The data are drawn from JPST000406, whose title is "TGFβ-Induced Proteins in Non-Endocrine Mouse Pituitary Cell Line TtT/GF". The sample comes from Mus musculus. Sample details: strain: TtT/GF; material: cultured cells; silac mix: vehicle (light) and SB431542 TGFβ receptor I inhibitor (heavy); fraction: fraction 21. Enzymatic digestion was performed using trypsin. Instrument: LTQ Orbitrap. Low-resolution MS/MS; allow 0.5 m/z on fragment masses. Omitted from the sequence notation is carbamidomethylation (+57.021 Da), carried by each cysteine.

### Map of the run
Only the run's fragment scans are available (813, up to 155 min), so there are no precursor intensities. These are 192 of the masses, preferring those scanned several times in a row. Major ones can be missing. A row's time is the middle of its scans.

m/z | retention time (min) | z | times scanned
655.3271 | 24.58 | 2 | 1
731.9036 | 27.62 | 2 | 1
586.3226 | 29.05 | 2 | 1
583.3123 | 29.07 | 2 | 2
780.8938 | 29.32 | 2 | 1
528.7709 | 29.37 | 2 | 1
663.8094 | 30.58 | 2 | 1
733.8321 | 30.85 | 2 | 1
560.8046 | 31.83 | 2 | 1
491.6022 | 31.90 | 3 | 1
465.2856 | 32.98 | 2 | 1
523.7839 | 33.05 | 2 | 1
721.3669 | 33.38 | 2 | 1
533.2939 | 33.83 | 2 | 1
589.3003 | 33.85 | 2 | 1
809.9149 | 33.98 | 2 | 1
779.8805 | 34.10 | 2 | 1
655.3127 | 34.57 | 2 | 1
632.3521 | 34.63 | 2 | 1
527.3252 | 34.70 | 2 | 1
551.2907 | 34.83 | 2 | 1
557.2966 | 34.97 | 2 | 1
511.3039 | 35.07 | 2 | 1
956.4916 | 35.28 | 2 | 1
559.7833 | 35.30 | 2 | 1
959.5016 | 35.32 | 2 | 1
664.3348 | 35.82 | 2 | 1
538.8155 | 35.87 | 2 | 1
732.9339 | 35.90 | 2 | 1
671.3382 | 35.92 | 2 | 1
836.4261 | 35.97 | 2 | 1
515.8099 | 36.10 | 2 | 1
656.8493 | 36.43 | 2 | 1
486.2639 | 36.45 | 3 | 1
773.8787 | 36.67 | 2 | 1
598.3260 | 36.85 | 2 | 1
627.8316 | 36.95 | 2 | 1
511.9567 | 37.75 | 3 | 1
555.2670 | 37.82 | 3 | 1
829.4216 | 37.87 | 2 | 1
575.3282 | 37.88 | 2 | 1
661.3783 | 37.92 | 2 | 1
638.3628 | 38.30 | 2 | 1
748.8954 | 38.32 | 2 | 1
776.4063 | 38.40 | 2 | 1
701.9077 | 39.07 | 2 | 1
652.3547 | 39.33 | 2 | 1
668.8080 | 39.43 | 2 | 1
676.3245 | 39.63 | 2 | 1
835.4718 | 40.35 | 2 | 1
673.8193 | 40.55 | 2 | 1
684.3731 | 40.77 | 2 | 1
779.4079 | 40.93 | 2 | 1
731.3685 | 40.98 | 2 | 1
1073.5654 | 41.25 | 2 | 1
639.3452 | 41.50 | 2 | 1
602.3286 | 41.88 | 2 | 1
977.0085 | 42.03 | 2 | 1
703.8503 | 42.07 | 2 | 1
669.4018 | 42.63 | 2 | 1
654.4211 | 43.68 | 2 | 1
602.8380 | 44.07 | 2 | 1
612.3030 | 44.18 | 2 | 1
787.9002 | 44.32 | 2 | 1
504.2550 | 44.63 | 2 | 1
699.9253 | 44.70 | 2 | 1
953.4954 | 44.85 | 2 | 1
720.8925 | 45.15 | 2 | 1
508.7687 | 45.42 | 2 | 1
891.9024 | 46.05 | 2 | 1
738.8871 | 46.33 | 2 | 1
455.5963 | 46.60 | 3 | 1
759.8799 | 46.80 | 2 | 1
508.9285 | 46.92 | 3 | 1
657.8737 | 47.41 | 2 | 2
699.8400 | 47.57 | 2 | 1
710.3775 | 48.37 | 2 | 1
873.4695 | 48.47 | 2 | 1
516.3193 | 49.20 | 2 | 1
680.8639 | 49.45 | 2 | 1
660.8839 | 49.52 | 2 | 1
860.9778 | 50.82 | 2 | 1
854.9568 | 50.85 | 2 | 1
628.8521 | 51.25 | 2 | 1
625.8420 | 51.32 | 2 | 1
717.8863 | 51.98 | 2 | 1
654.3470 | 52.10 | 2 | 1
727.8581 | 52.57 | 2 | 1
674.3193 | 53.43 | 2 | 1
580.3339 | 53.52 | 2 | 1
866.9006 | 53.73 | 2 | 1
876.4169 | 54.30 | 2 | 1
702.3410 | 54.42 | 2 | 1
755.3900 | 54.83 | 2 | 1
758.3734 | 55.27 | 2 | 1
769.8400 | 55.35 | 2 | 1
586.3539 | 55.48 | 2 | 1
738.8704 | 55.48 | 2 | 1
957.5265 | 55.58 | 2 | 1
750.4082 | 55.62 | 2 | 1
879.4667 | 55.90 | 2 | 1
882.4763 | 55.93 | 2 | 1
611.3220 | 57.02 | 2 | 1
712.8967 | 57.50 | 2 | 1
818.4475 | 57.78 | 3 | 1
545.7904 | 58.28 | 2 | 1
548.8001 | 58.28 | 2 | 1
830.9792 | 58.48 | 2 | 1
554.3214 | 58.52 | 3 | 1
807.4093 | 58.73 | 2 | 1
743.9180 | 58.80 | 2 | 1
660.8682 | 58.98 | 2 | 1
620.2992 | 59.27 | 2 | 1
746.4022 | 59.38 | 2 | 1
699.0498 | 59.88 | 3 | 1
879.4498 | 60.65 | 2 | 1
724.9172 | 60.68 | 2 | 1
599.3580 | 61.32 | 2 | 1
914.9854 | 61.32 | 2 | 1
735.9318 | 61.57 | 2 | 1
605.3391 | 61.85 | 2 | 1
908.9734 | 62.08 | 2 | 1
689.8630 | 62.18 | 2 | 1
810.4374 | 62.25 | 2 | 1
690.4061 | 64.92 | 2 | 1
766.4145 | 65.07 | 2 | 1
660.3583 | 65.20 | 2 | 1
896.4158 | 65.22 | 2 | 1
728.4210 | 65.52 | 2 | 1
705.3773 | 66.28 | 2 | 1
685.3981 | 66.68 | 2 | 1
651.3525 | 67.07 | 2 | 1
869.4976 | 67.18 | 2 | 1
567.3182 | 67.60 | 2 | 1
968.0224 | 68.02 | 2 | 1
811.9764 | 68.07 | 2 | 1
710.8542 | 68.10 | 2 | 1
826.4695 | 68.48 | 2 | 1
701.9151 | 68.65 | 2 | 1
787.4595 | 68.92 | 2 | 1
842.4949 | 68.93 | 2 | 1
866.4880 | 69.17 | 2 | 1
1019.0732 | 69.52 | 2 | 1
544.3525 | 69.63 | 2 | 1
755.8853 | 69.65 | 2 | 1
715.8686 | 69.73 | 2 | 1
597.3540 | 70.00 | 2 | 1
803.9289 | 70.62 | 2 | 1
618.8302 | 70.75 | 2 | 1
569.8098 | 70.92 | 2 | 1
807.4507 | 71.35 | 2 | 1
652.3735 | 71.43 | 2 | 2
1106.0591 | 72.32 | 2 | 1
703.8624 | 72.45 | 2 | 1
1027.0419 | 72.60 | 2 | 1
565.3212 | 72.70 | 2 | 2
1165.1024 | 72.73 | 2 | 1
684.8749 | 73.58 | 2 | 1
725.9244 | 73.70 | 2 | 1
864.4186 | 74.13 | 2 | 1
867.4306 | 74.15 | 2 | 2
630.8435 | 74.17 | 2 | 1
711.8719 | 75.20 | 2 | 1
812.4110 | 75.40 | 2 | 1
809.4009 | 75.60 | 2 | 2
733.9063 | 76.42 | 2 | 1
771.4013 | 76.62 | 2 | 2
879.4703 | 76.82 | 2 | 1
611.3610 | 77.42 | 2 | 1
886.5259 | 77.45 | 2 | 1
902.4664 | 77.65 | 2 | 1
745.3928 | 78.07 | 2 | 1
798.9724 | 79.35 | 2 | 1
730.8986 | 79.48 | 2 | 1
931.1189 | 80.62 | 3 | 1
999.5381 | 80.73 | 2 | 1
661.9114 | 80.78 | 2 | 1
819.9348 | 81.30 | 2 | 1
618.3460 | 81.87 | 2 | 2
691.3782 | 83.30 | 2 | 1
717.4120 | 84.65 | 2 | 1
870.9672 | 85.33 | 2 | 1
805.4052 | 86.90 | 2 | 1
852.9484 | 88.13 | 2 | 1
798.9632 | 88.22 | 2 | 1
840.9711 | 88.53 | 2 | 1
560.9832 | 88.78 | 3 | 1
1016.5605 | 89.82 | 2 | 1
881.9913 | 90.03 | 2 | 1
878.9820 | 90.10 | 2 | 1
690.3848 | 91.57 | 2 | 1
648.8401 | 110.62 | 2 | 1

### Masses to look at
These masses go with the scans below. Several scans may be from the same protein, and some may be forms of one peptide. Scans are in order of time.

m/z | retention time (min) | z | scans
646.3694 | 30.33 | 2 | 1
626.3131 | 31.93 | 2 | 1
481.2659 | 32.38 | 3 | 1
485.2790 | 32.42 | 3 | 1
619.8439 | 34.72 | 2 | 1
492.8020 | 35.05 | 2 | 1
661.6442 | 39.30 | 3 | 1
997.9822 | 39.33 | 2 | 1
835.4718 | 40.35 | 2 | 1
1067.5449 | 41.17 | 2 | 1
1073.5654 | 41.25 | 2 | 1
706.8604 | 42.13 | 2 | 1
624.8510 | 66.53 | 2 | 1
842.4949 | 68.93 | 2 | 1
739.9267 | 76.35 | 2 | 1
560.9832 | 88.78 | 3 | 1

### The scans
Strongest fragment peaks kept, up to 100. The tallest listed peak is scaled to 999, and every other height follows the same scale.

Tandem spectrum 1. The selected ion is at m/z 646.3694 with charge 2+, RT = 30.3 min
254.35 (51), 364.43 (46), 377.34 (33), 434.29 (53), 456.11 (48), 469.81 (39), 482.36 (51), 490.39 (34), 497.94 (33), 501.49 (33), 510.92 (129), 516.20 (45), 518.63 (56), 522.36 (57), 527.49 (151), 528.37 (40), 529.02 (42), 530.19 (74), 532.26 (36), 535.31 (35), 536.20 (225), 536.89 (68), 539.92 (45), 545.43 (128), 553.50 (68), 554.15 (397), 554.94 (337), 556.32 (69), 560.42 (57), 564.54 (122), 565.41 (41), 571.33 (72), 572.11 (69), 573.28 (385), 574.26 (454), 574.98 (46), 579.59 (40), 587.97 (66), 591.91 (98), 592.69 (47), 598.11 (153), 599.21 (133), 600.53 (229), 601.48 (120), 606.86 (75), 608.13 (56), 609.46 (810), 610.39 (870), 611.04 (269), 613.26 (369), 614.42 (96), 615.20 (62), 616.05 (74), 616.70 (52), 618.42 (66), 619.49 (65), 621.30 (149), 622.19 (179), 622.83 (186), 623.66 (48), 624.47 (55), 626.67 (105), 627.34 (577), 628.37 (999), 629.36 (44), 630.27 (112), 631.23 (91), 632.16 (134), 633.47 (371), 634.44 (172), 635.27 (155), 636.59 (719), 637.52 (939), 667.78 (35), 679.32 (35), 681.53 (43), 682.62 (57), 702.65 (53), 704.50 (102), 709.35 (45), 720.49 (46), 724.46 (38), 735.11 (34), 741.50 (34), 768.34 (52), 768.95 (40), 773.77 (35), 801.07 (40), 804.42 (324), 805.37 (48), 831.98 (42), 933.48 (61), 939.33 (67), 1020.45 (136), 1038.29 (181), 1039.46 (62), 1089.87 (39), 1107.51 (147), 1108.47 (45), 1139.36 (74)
Peaks accounted for:
516.20 y4
613.26 y5
804.42 y7
933.48 y8
1020.45 y9
1107.51 y10
554.15 y10++
611.04 y11++
679.32 b7
939.33 b9
1038.29 b10
510.92 y9++ or b10-H2O++
545.43 y10-H2O++ or b6
637.52 parent-H2O++
614.42 y5 13C
805.37 y7 13C
1039.46 b10 13C
1108.47 y10 13C
Peptide: ALSSEGK(+6.02)PYVTK(+6.02)
ID confidence: confident, 99%
From: Spectrin alpha chain, non-erythrocytic 1 (Sptan1, P16546)

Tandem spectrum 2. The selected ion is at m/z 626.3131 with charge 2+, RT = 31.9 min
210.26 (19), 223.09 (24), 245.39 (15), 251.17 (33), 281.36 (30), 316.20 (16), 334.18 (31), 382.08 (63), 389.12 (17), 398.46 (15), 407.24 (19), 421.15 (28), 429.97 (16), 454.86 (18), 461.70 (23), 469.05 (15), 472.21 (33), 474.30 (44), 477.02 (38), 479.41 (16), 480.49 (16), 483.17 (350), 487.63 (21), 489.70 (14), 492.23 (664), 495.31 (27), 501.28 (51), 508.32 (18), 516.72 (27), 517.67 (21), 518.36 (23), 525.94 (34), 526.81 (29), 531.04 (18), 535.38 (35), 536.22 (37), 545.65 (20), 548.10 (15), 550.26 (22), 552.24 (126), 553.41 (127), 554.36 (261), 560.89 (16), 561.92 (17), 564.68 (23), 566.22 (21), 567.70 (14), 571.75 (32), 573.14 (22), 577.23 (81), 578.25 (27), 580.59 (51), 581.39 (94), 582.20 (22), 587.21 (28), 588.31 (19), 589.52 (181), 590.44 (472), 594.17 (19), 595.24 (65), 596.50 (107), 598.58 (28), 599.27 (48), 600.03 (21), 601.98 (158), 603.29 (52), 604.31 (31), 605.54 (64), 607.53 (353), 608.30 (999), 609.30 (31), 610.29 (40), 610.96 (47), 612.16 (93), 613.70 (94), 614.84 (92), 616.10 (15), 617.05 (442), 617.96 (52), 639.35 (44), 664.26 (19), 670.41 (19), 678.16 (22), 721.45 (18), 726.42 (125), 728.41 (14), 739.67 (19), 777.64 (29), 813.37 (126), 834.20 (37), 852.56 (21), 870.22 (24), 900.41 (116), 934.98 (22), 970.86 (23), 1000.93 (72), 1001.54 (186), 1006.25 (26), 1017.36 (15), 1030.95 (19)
Peaks accounted for:
382.08 y4
495.31 y5
552.24 y6
639.35 y7
726.42 y8
813.37 y9
900.41 y10
1001.54 y11
251.17 b2
870.22 b9
492.23 y11-H2O++
334.18 b3-H2O
421.15 b4-H2O
595.24 b6-H2O
223.09 a2
617.05 parent-H2O++
Peptide: YSTSSSSGLTAGK(+6.02)
ID confidence: confident, 99%
From: MICOS complex subunit Mic60 (Immt, Q8CAQ8)

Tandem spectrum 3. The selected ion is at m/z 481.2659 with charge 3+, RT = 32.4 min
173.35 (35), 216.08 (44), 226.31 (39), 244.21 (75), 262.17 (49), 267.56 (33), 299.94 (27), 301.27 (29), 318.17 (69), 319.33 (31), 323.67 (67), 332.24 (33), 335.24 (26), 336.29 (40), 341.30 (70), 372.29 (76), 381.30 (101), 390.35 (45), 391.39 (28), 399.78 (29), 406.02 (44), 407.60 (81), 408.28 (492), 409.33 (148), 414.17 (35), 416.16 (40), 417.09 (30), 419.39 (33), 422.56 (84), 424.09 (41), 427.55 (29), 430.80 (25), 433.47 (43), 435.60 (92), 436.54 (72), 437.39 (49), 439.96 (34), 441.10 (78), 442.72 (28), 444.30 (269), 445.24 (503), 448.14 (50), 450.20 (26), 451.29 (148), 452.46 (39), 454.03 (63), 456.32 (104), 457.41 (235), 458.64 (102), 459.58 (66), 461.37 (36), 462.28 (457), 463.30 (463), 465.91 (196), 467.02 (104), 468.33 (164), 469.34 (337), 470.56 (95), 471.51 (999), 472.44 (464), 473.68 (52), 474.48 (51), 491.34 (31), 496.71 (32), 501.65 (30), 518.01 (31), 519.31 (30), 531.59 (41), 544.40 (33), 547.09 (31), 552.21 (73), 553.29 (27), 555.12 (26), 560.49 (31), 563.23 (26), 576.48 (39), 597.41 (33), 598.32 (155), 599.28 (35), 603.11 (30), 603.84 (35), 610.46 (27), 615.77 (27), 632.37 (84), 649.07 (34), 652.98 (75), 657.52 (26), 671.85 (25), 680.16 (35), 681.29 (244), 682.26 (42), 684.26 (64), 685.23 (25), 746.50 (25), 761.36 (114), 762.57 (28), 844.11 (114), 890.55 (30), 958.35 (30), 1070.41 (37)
Peaks accounted for:
244.21 y2
598.32 y5
761.36 y6
381.30 y6++
890.55 y7
435.60 y11+++
424.09 b4
552.21 b5
681.29 b6
844.11 b7
422.56 b7++
1070.41 b9
468.33 y4-NH3
553.29 b5 13C
599.28 y5 13C
682.26 b6 13C
Peptide: HGQTQEYLLKPK
ID confidence: confident, 99%
From: Latent-transforming growth factor beta-binding protein 1 (Ltbp1, Q8CG19)

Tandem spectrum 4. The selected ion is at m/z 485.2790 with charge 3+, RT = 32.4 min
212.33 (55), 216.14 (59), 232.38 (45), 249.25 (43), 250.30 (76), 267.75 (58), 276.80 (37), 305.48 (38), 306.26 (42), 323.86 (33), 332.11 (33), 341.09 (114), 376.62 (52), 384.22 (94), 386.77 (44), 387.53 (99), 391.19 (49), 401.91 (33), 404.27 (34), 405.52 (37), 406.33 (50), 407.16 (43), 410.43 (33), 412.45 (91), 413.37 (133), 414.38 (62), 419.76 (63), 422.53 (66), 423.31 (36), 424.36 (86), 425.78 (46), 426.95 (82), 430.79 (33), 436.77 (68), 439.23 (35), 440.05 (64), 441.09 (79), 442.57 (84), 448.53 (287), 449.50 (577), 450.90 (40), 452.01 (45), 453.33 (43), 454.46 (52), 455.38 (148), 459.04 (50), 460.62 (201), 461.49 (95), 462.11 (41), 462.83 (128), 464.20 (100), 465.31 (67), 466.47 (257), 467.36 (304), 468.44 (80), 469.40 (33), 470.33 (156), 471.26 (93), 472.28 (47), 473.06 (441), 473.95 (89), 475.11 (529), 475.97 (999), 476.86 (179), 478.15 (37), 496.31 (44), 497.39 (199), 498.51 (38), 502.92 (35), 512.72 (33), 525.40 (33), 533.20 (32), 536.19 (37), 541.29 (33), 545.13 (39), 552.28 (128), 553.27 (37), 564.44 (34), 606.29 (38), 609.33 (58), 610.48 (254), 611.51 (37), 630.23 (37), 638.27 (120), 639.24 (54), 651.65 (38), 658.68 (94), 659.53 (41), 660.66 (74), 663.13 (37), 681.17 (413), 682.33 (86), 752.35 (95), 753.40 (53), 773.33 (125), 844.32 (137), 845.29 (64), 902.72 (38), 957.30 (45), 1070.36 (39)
Against scan 3, this peptide measures about 12.04 Da heavier. The peaks in common include that scan's b5, b6 and b7. Moved by the same mass, divided by the ion's charge: scan 3's y5 to 610.48, y6++ to 387.53.
Peaks accounted for:
384.22 y3
497.39 y4
610.48 y5
387.53 y6++
658.68 y11++
552.28 b5
681.17 b6
341.09 b6++
844.32 b7
470.33 b8-H2O++
498.51 y4 13C
553.27 b5 13C
611.51 y5 13C
682.33 b6 13C
845.29 b7 13C
Peptide: HGQTQEYLLK(+6.02)PK(+6.02)
ID confidence: confident, 99%
From: Latent-transforming growth factor beta-binding protein 1 (Ltbp1, Q8CG19)

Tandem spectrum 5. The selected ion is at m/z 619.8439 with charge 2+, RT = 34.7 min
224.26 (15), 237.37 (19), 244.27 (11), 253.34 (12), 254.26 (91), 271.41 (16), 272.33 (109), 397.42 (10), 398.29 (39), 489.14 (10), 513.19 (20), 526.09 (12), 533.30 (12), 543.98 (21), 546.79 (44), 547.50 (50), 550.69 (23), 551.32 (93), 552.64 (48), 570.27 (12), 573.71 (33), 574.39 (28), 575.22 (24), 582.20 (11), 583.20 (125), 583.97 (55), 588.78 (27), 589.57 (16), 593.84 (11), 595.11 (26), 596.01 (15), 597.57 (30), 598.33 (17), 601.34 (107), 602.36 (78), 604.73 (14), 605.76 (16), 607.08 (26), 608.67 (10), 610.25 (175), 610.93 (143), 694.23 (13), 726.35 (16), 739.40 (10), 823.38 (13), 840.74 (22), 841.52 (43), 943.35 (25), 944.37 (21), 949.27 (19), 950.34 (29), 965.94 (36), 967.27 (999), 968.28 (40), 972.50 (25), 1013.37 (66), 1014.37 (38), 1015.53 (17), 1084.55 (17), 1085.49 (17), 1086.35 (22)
Peaks accounted for:
398.29 y3
513.19 y4
967.27 y8
551.32 y9++
272.33 b2
841.52 b7
972.50 b8
254.26 b2-H2O
610.93 parent-H2O++
968.28 y8 13C
Peptide: HK(+6.02)PMLIDMNK(+6.02)
ID confidence: confident, 99%
From: Plectin (Plec, Q9QXS1)

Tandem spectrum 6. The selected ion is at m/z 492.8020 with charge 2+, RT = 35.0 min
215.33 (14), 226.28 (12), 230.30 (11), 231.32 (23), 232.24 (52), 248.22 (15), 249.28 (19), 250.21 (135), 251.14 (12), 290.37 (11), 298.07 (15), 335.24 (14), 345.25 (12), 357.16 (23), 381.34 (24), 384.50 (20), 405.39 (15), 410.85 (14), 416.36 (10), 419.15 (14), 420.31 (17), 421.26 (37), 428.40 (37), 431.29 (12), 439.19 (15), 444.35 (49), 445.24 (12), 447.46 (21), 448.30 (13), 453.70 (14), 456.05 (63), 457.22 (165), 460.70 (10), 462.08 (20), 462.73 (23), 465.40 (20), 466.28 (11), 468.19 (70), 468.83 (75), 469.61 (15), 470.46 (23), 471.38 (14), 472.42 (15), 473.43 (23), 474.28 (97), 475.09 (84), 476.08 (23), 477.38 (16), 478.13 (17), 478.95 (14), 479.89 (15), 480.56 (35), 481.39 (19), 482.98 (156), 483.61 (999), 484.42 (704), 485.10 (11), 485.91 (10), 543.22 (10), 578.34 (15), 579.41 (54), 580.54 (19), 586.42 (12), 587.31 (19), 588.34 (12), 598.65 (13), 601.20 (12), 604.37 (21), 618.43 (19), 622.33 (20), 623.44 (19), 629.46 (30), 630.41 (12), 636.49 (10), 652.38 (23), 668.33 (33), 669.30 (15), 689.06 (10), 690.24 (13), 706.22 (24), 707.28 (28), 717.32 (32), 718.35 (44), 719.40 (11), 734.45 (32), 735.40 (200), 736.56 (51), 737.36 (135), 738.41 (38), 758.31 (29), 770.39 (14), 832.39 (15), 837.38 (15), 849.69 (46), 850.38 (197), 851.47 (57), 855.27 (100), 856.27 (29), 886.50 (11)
Peaks accounted for:
250.21 y2
381.34 y3
737.36 y6
850.38 y7
604.37 b5
735.40 b6
232.24 y2-H2O
474.28 b4-NH3
717.32 b6-H2O
718.35 b6-NH3
483.61 parent-H2O++
736.56 b6 13C
738.41 y6 13C
851.47 y7 13C
Peptide: K(+6.02)INELMPK(+6.02)
ID confidence: confident, 99%
From: Mesencephalic astrocyte-derived neurotrophic factor (Manf, Q9CXI5)

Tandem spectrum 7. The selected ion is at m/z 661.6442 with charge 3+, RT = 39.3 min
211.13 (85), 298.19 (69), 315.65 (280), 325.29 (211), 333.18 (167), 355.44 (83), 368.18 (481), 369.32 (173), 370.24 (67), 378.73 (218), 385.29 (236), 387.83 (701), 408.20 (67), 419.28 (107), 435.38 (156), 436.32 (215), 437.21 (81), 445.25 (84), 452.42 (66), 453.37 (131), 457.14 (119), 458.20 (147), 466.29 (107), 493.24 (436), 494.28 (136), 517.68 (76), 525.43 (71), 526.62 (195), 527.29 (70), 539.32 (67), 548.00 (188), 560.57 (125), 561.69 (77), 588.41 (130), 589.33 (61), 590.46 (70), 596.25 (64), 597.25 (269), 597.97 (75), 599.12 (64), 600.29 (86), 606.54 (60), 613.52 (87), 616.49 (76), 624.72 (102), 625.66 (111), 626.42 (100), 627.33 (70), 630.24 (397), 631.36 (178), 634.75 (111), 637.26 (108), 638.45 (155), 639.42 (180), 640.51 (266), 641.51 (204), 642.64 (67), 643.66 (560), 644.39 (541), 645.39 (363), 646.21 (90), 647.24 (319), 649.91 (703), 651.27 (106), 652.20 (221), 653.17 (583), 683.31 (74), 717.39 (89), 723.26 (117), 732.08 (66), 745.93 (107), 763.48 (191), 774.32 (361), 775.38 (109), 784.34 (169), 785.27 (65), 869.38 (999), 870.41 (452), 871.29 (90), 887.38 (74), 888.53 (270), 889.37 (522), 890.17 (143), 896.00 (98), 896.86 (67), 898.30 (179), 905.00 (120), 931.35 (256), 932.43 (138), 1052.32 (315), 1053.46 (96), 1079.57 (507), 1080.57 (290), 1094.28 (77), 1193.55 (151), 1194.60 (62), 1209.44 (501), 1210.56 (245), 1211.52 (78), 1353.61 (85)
Peaks accounted for:
333.18 y3
493.24 y4
630.24 y5
315.65 y5++
717.39 y6
774.32 y7
387.83 y7++
889.37 y8
445.25 y8++
1052.32 y9
526.62 y9++
600.29 y10++
651.27 y11++
763.48 y13++
458.20 b4
683.31 b6
784.34 b7
466.29 b8++
548.00 b9++
1209.44 b10
1353.61 b12
745.93 b13++
869.38 b15++
905.00 b16++
436.32 y8-H2O++
517.68 y9-H2O++
596.25 b10-H2O++
896.00 b16-H2O++
494.28 y4 13C
631.36 y5 13C
775.38 y7 13C
785.27 b7 13C
890.17 y8 13C
1053.46 y9 13C
1210.56 b10 13C
Peptide: TSLRPQTFYDGSHCSAR
ID confidence: confident, 99%
From: S-methyl-5'-thioadenosine phosphorylase (Mtap, Q9CQ65)

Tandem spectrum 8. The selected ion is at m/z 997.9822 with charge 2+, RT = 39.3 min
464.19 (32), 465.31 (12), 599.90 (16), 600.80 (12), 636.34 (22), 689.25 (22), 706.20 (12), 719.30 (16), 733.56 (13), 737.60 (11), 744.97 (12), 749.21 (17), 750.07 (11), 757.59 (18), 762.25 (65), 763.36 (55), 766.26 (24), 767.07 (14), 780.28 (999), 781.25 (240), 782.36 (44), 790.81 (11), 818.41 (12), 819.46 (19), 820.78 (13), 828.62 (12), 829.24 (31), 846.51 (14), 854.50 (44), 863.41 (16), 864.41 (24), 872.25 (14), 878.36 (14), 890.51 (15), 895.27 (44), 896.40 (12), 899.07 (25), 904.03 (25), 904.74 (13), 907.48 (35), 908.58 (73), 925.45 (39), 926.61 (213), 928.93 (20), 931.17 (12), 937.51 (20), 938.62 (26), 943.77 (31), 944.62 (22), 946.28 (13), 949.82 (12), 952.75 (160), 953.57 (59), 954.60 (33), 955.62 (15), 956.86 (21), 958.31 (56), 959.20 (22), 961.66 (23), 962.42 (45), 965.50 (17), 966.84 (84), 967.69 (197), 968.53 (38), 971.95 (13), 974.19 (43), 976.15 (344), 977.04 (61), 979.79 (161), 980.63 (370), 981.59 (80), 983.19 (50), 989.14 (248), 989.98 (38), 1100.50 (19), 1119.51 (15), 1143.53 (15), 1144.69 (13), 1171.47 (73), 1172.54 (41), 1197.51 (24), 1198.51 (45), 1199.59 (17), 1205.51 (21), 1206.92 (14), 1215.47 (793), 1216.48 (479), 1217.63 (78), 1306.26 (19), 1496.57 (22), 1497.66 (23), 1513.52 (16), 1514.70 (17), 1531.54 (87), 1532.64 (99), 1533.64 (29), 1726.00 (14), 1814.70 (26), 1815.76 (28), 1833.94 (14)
Peaks accounted for:
636.34 y5
780.28 y7
895.27 y8
1205.51 y10
1531.54 y13
766.26 y13++
904.03 y15++
464.19 b4
689.25 b6
937.51 b8
1215.47 b10
1496.57 b13
1814.70 b16
1197.51 b10-H2O
1198.51 b10-NH3
989.14 parent-H2O++
465.31 b4 13C
781.25 y7 13C
896.40 y8 13C
1199.59 b10-NH3 13C
1216.48 b10 13C
1497.66 b13 13C
1532.64 y13 13C
1815.76 b16 13C
Peptide: TSLR(+6.02)PQTFYDGSHCSAR(+6.02)
ID confidence: confident, 99%
From: S-methyl-5'-thioadenosine phosphorylase (Mtap, Q9CQ65)

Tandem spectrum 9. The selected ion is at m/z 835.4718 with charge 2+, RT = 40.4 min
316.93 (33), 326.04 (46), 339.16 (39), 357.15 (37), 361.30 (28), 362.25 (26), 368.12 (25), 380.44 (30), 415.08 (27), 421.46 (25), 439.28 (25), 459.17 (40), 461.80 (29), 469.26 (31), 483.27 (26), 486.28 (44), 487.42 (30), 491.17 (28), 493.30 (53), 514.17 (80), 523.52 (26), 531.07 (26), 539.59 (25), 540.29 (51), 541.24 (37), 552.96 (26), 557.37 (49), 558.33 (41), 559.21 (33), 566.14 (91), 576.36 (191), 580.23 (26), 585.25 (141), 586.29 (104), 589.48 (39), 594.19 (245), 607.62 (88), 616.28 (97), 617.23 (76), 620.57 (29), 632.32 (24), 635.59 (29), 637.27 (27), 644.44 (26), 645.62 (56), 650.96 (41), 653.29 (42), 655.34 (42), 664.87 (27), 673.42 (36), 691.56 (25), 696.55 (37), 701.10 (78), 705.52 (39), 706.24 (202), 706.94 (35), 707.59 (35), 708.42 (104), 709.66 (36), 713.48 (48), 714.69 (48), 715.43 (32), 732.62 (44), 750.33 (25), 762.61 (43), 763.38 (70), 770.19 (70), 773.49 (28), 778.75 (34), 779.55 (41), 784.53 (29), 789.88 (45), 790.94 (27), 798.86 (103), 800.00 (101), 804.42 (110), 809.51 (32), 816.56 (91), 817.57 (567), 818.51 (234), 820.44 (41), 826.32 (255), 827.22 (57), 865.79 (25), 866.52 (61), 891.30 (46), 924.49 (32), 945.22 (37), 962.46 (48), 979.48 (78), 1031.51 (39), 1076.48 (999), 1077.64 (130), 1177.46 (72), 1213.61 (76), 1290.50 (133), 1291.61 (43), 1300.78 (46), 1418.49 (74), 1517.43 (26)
Peaks accounted for:
493.30 y4
708.42 y6
866.52 y8
979.48 y9
1076.48 y10
1213.61 y11
607.62 y11++
1300.78 y12
594.19 b5
804.42 b7
891.30 b8
1177.46 b11
1290.50 b12
439.28 b4-H2O
576.36 b5-H2O
1031.51 b10-H2O
566.14 a5
826.32 parent-H2O++
1077.64 y10 13C
1291.61 b12 13C
Peptide: LQQSHPLSASQIQVK(+6.02)
ID confidence: confident, 99%
From: Spectrin alpha chain, non-erythrocytic 1 (Sptan1, P16546)

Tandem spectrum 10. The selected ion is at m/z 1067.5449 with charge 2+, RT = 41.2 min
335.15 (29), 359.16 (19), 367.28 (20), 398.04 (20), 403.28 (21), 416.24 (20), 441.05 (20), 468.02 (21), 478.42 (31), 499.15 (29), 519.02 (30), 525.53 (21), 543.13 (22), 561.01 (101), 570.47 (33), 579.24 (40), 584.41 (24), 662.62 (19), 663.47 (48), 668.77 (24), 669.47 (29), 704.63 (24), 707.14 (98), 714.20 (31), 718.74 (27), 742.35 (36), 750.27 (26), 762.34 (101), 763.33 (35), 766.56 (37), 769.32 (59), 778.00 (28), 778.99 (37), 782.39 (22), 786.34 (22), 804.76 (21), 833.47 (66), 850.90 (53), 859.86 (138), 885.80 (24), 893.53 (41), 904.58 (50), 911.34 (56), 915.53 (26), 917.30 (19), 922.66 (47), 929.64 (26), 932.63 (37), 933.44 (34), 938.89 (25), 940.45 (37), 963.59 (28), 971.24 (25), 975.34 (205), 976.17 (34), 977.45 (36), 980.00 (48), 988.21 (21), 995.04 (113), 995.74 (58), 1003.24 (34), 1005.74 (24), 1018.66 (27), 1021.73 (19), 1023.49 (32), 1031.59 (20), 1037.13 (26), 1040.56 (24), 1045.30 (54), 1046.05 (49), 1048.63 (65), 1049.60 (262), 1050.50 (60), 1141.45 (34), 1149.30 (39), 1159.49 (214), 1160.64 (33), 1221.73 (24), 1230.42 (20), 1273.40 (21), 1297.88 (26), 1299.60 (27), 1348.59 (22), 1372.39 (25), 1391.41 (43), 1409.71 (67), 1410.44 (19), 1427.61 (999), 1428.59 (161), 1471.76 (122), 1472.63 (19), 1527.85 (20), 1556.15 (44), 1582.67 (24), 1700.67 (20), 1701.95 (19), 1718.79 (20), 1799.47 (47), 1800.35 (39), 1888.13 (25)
Peaks accounted for:
335.15 y3
663.47 y6
762.34 y7
833.47 y8
904.58 y9
1427.61 y15
859.86 y17++
579.24 b5
707.14 b6
1230.42 b12
1471.76 b15
1409.71 y15-H2O
398.04 b4-H2O
561.01 b5-H2O
786.34 b7-H2O
1582.67 b16-NH3
975.34 b9 or y10
1159.49 y12 or b11
763.33 y7 13C
1428.59 y15 13C
1472.63 b15 13C
Peptide: TGQEYKPGNPSAAAVQTVSTK
ID confidence: confident, 99%
From: Bifunctional glutamate/proline--tRNA ligase (Eprs1, Q8CGC7)

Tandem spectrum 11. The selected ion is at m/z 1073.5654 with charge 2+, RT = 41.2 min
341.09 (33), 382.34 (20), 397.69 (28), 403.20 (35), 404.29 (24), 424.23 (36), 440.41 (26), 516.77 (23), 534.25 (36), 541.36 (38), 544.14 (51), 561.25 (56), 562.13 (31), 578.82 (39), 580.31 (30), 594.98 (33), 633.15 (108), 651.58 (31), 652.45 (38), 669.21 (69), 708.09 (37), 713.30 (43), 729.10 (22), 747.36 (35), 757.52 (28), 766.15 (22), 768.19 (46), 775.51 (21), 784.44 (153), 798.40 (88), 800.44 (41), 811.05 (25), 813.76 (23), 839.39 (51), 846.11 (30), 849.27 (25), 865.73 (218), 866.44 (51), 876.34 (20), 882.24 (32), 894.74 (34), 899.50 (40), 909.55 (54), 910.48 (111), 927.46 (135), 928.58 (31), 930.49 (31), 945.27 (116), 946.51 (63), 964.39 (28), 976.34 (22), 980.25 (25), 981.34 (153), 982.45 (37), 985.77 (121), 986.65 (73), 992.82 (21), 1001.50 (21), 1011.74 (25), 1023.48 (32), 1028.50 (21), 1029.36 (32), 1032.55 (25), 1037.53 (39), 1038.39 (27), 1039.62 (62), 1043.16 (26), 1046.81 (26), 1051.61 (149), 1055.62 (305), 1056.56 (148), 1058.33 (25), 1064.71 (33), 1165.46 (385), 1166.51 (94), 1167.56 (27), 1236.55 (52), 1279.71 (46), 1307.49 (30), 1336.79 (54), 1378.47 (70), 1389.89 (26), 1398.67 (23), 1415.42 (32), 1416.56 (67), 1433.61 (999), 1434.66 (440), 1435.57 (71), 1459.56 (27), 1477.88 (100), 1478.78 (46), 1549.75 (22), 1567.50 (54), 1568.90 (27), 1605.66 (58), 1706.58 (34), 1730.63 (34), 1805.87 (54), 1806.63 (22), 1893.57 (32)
Peaks accounted for:
341.09 y3
541.36 y5
669.21 y6
768.19 y7
910.48 y9
1433.61 y15
784.44 y16++
865.73 y17++
713.30 b6
1236.55 b12
1307.49 b13
1378.47 b14
1477.88 b15
1605.66 b16
1706.58 b17
1805.87 b18
1051.61 y11-NH3
1416.56 y15-NH3
1549.75 y16-H2O
849.27 b8-H2O
1459.56 b15-H2O
981.34 b9 or y10
1165.46 y12 or b11
1434.66 y15 13C
1478.78 b15 13C
Peptide: TGQEYK(+6.02)PGNPSAAAVQTVSTK(+6.02)
ID confidence: confident, 99%
From: Bifunctional glutamate/proline--tRNA ligase (Eprs1, Q8CGC7)

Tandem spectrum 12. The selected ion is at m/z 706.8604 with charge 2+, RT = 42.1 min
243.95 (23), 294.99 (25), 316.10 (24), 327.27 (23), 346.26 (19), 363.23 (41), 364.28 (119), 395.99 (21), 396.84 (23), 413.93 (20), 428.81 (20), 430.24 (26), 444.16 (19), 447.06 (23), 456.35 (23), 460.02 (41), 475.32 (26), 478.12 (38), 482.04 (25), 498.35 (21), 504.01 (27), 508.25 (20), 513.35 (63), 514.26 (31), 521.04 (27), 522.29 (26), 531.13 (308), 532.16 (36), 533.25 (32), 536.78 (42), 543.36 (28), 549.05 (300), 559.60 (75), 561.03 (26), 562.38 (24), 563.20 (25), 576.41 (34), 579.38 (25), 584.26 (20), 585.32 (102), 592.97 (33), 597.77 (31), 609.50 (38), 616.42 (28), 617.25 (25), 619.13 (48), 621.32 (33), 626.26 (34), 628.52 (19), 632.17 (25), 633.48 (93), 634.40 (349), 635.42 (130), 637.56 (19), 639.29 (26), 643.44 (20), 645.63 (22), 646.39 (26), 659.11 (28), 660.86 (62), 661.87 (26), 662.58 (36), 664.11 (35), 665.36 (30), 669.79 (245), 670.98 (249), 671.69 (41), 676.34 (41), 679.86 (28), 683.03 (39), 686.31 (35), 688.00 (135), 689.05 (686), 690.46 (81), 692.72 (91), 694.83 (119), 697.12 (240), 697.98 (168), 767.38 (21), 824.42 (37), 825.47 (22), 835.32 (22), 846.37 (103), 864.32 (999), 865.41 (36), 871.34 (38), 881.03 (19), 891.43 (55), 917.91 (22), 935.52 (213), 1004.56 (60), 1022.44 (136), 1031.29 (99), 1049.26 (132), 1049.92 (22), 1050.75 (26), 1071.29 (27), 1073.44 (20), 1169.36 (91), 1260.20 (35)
Peaks accounted for:
364.28 y3
767.38 y8
864.32 y9
935.52 y10
1022.44 y11
1169.36 y12
585.32 y12++
634.40 y13++
243.95 b3
478.12 b5
549.05 b6
891.43 b10
1049.26 b12
846.37 y9-H2O
460.02 b5-H2O
531.13 b6-H2O
1031.29 b12-H2O
532.16 b6-H2O 13C
865.41 y9 13C
Peptide: GSVFSAPSASGTPNK(+6.02)
ID confidence: confident, 99%
From: Caldesmon 1 (Cald1, E9QA15)

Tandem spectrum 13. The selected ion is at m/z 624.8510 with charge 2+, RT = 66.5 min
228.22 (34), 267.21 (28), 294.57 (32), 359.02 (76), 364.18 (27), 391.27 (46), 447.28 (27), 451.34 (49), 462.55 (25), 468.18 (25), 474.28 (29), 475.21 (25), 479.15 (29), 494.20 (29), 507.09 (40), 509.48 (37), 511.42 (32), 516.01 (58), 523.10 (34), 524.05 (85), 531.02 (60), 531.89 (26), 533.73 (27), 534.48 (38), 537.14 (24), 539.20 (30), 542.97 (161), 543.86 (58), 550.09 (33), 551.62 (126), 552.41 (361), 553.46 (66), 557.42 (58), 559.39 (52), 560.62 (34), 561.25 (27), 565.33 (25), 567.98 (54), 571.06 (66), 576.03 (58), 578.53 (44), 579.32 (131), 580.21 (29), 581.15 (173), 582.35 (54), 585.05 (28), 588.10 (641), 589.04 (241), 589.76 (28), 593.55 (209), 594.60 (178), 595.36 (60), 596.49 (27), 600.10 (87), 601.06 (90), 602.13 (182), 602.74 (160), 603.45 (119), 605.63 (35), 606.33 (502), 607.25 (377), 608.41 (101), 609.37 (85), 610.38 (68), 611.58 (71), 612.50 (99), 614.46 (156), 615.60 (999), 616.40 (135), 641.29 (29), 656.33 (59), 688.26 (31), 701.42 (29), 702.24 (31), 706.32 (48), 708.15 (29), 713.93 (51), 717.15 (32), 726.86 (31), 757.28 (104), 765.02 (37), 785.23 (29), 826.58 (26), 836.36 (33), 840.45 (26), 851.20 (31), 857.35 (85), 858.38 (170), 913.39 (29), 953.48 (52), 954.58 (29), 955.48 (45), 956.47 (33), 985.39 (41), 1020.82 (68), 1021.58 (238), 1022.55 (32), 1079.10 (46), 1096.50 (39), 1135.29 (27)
Peaks accounted for:
757.28 y6
858.38 y7
1021.58 y8
228.22 b2
391.27 b3
1096.50 b9
840.45 y7-H2O
474.28 b4-H2O
615.60 parent-H2O++
1022.55 y8 13C
Peptide: LNYTYSQLLK(+6.02)
ID confidence: confident, 99%
From: Girdin (Ccdc88a, Q5SNZ0)

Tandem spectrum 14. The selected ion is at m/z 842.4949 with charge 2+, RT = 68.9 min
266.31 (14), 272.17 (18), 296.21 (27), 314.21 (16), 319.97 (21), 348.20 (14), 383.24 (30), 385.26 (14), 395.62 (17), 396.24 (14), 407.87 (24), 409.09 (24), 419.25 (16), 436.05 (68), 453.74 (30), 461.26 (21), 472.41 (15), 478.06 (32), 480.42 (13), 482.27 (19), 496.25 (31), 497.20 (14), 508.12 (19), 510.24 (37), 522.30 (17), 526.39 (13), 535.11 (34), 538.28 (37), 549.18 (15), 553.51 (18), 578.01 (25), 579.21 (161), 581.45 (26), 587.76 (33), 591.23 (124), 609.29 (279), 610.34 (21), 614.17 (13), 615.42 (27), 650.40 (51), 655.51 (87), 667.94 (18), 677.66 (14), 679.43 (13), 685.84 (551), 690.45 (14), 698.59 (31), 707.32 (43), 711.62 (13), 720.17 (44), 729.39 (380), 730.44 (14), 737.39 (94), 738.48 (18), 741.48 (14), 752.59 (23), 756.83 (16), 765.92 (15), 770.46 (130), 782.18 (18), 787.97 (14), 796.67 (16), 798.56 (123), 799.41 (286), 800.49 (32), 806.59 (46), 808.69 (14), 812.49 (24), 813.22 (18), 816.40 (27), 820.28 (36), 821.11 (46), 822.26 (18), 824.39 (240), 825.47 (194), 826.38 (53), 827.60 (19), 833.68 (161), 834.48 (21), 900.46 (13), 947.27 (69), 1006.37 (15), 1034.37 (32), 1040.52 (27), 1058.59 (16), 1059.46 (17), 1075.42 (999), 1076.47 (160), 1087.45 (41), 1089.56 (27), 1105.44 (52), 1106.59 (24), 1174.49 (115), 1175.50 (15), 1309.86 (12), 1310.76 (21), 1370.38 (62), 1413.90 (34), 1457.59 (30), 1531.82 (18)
Peaks accounted for:
579.21 y5
650.40 y6
737.39 y7
1075.42 y10
538.28 y10++
1174.49 y11
587.76 y11++
685.84 y13++
1457.59 y14
729.39 y14++
510.24 b5
609.29 b6
947.27 b9
1034.37 b10
1105.44 b11
296.21 b3-H2O
591.23 b6-H2O
816.40 b8-H2O
1087.45 b11-H2O
383.24 a4
581.45 a6
833.68 parent-H2O++
610.34 b6 13C
738.48 y7 13C
1076.47 y10 13C
1106.59 b11 13C
1175.50 y11 13C
Peptide: LLSPVVPQISAPQSNK(+6.02)
ID confidence: confident, 99%
From: Nuclear pore complex protein Nup93 (Nup93, Q8BJ71)

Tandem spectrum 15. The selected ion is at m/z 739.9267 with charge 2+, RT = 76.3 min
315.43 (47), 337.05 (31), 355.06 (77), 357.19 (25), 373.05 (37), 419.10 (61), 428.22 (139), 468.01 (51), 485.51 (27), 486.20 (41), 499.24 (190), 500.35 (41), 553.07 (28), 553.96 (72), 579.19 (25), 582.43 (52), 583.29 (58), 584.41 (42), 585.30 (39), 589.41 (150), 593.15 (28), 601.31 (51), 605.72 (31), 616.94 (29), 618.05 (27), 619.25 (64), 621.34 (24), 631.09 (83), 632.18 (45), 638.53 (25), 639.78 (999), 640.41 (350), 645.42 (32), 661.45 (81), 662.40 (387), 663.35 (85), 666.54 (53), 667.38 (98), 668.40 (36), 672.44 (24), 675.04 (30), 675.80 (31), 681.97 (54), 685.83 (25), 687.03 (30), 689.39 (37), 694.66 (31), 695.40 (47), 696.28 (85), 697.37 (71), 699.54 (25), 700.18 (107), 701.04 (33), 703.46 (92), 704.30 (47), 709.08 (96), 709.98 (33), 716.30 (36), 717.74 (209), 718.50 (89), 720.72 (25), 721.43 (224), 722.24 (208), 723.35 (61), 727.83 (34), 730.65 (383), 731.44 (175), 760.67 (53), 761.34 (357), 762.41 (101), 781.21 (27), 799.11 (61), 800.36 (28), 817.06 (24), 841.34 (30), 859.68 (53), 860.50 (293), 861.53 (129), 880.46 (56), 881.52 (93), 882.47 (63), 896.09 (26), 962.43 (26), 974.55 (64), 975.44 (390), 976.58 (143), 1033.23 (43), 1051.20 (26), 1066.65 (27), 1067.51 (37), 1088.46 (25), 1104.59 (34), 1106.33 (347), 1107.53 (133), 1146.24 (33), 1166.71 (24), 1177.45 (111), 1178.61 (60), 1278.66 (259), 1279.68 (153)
Peaks accounted for:
428.22 y3
499.24 y4
662.40 y5
761.34 y6
860.50 y7
975.44 y8
1106.33 y9
1177.45 y10
589.41 y10++
1278.66 y11
639.78 y11++
373.05 b4
619.25 b6
355.06 b4-H2O
486.20 b5-H2O
700.18 b7-H2O
962.43 b9-H2O
730.65 parent-H2O++
500.35 y4 13C
663.35 y5 13C
701.04 b7-H2O 13C
762.41 y6 13C
861.53 y7 13C
976.58 y8 13C
1178.61 y10 13C
1279.68 y11 13C
Peptide: TVTAMDVVYALK(+6.02)R(+6.02)
ID confidence: confident, 99%
From: Histone H4 (H4c1, P62806)

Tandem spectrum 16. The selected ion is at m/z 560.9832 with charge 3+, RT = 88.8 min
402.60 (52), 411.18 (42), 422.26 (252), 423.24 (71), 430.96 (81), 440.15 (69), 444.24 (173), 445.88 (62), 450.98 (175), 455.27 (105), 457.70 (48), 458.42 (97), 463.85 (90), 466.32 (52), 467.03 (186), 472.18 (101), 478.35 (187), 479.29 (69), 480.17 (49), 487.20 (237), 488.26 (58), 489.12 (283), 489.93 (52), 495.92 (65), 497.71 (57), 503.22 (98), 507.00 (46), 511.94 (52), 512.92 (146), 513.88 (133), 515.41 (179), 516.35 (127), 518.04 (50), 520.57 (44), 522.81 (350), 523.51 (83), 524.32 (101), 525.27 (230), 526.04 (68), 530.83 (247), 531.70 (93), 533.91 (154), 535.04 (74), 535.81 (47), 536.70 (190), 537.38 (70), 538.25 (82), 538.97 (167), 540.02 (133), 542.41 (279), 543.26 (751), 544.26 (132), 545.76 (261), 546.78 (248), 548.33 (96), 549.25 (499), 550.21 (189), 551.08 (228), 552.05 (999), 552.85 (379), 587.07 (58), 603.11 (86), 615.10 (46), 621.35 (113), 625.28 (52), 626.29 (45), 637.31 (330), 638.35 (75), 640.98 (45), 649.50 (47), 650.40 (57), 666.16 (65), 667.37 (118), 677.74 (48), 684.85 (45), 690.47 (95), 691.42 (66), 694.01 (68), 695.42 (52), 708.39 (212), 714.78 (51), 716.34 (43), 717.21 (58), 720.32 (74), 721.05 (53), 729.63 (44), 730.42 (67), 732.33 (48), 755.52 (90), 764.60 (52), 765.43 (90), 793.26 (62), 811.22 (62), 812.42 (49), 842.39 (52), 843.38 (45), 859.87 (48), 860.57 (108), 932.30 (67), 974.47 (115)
Peaks accounted for:
422.26 y4
637.31 y6
708.39 y7
716.34 b7
860.57 b9
430.96 b9++
487.20 b10++
522.81 b11++
423.24 y4 13C
638.35 y6 13C
Peptide: TPIGSFLGSLASQPATK(+6.02)
ID confidence: leaning, 75%
From: Acetyl-CoA acetyltransferase, mitochondrial (Acat1, Q8QZT1), if the peptide is right

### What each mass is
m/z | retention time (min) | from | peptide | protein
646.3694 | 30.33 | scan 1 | ALSSEGK(+6.02)PYVTK(+6.02) | Sptan1
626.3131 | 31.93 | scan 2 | YSTSSSSGLTAGK(+6.02) | Immt
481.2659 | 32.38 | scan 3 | HGQTQEYLLKPK | Ltbp1
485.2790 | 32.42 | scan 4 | HGQTQEYLLK(+6.02)PK(+6.02) | Ltbp1
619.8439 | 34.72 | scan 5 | HK(+6.02)PMLIDMNK(+6.02) | Plec
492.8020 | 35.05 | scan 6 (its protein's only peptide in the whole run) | K(+6.02)INELMPK(+6.02) | Manf (rests on one peptide)
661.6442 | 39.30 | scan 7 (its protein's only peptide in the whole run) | TSLRPQTFYDGSHCSAR | Mtap (rests on one peptide)
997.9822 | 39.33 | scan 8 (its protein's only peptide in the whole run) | TSLR(+6.02)PQTFYDGSHCSAR(+6.02) | Mtap (rests on one peptide)
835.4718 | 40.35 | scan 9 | LQQSHPLSASQIQVK(+6.02) | Sptan1
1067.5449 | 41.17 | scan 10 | TGQEYKPGNPSAAAVQTVSTK | Eprs1
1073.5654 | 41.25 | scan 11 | TGQEYK(+6.02)PGNPSAAAVQTVSTK(+6.02) | Eprs1
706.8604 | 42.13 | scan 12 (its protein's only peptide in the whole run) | GSVFSAPSASGTPNK(+6.02) | Cald1 (rests on one peptide)
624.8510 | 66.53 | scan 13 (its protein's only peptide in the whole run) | LNYTYSQLLK(+6.02) | Ccdc88a (rests on one peptide)
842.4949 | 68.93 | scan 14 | LLSPVVPQISAPQSNK(+6.02) | Nup93
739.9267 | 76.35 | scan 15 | TVTAMDVVYALK(+6.02)R(+6.02) | H4c1
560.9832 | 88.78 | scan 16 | TPIGSFLGSLASQPATK(+6.02) (uncertain) | Acat1, if the peptide is right

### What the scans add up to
- Scans 1 and 9: 2 peptides of Spectrin alpha chain, non-erythrocytic 1 (Sptan1, P16546). These scans cover residues 321-335 and 2415-2426 of its 2472 residues.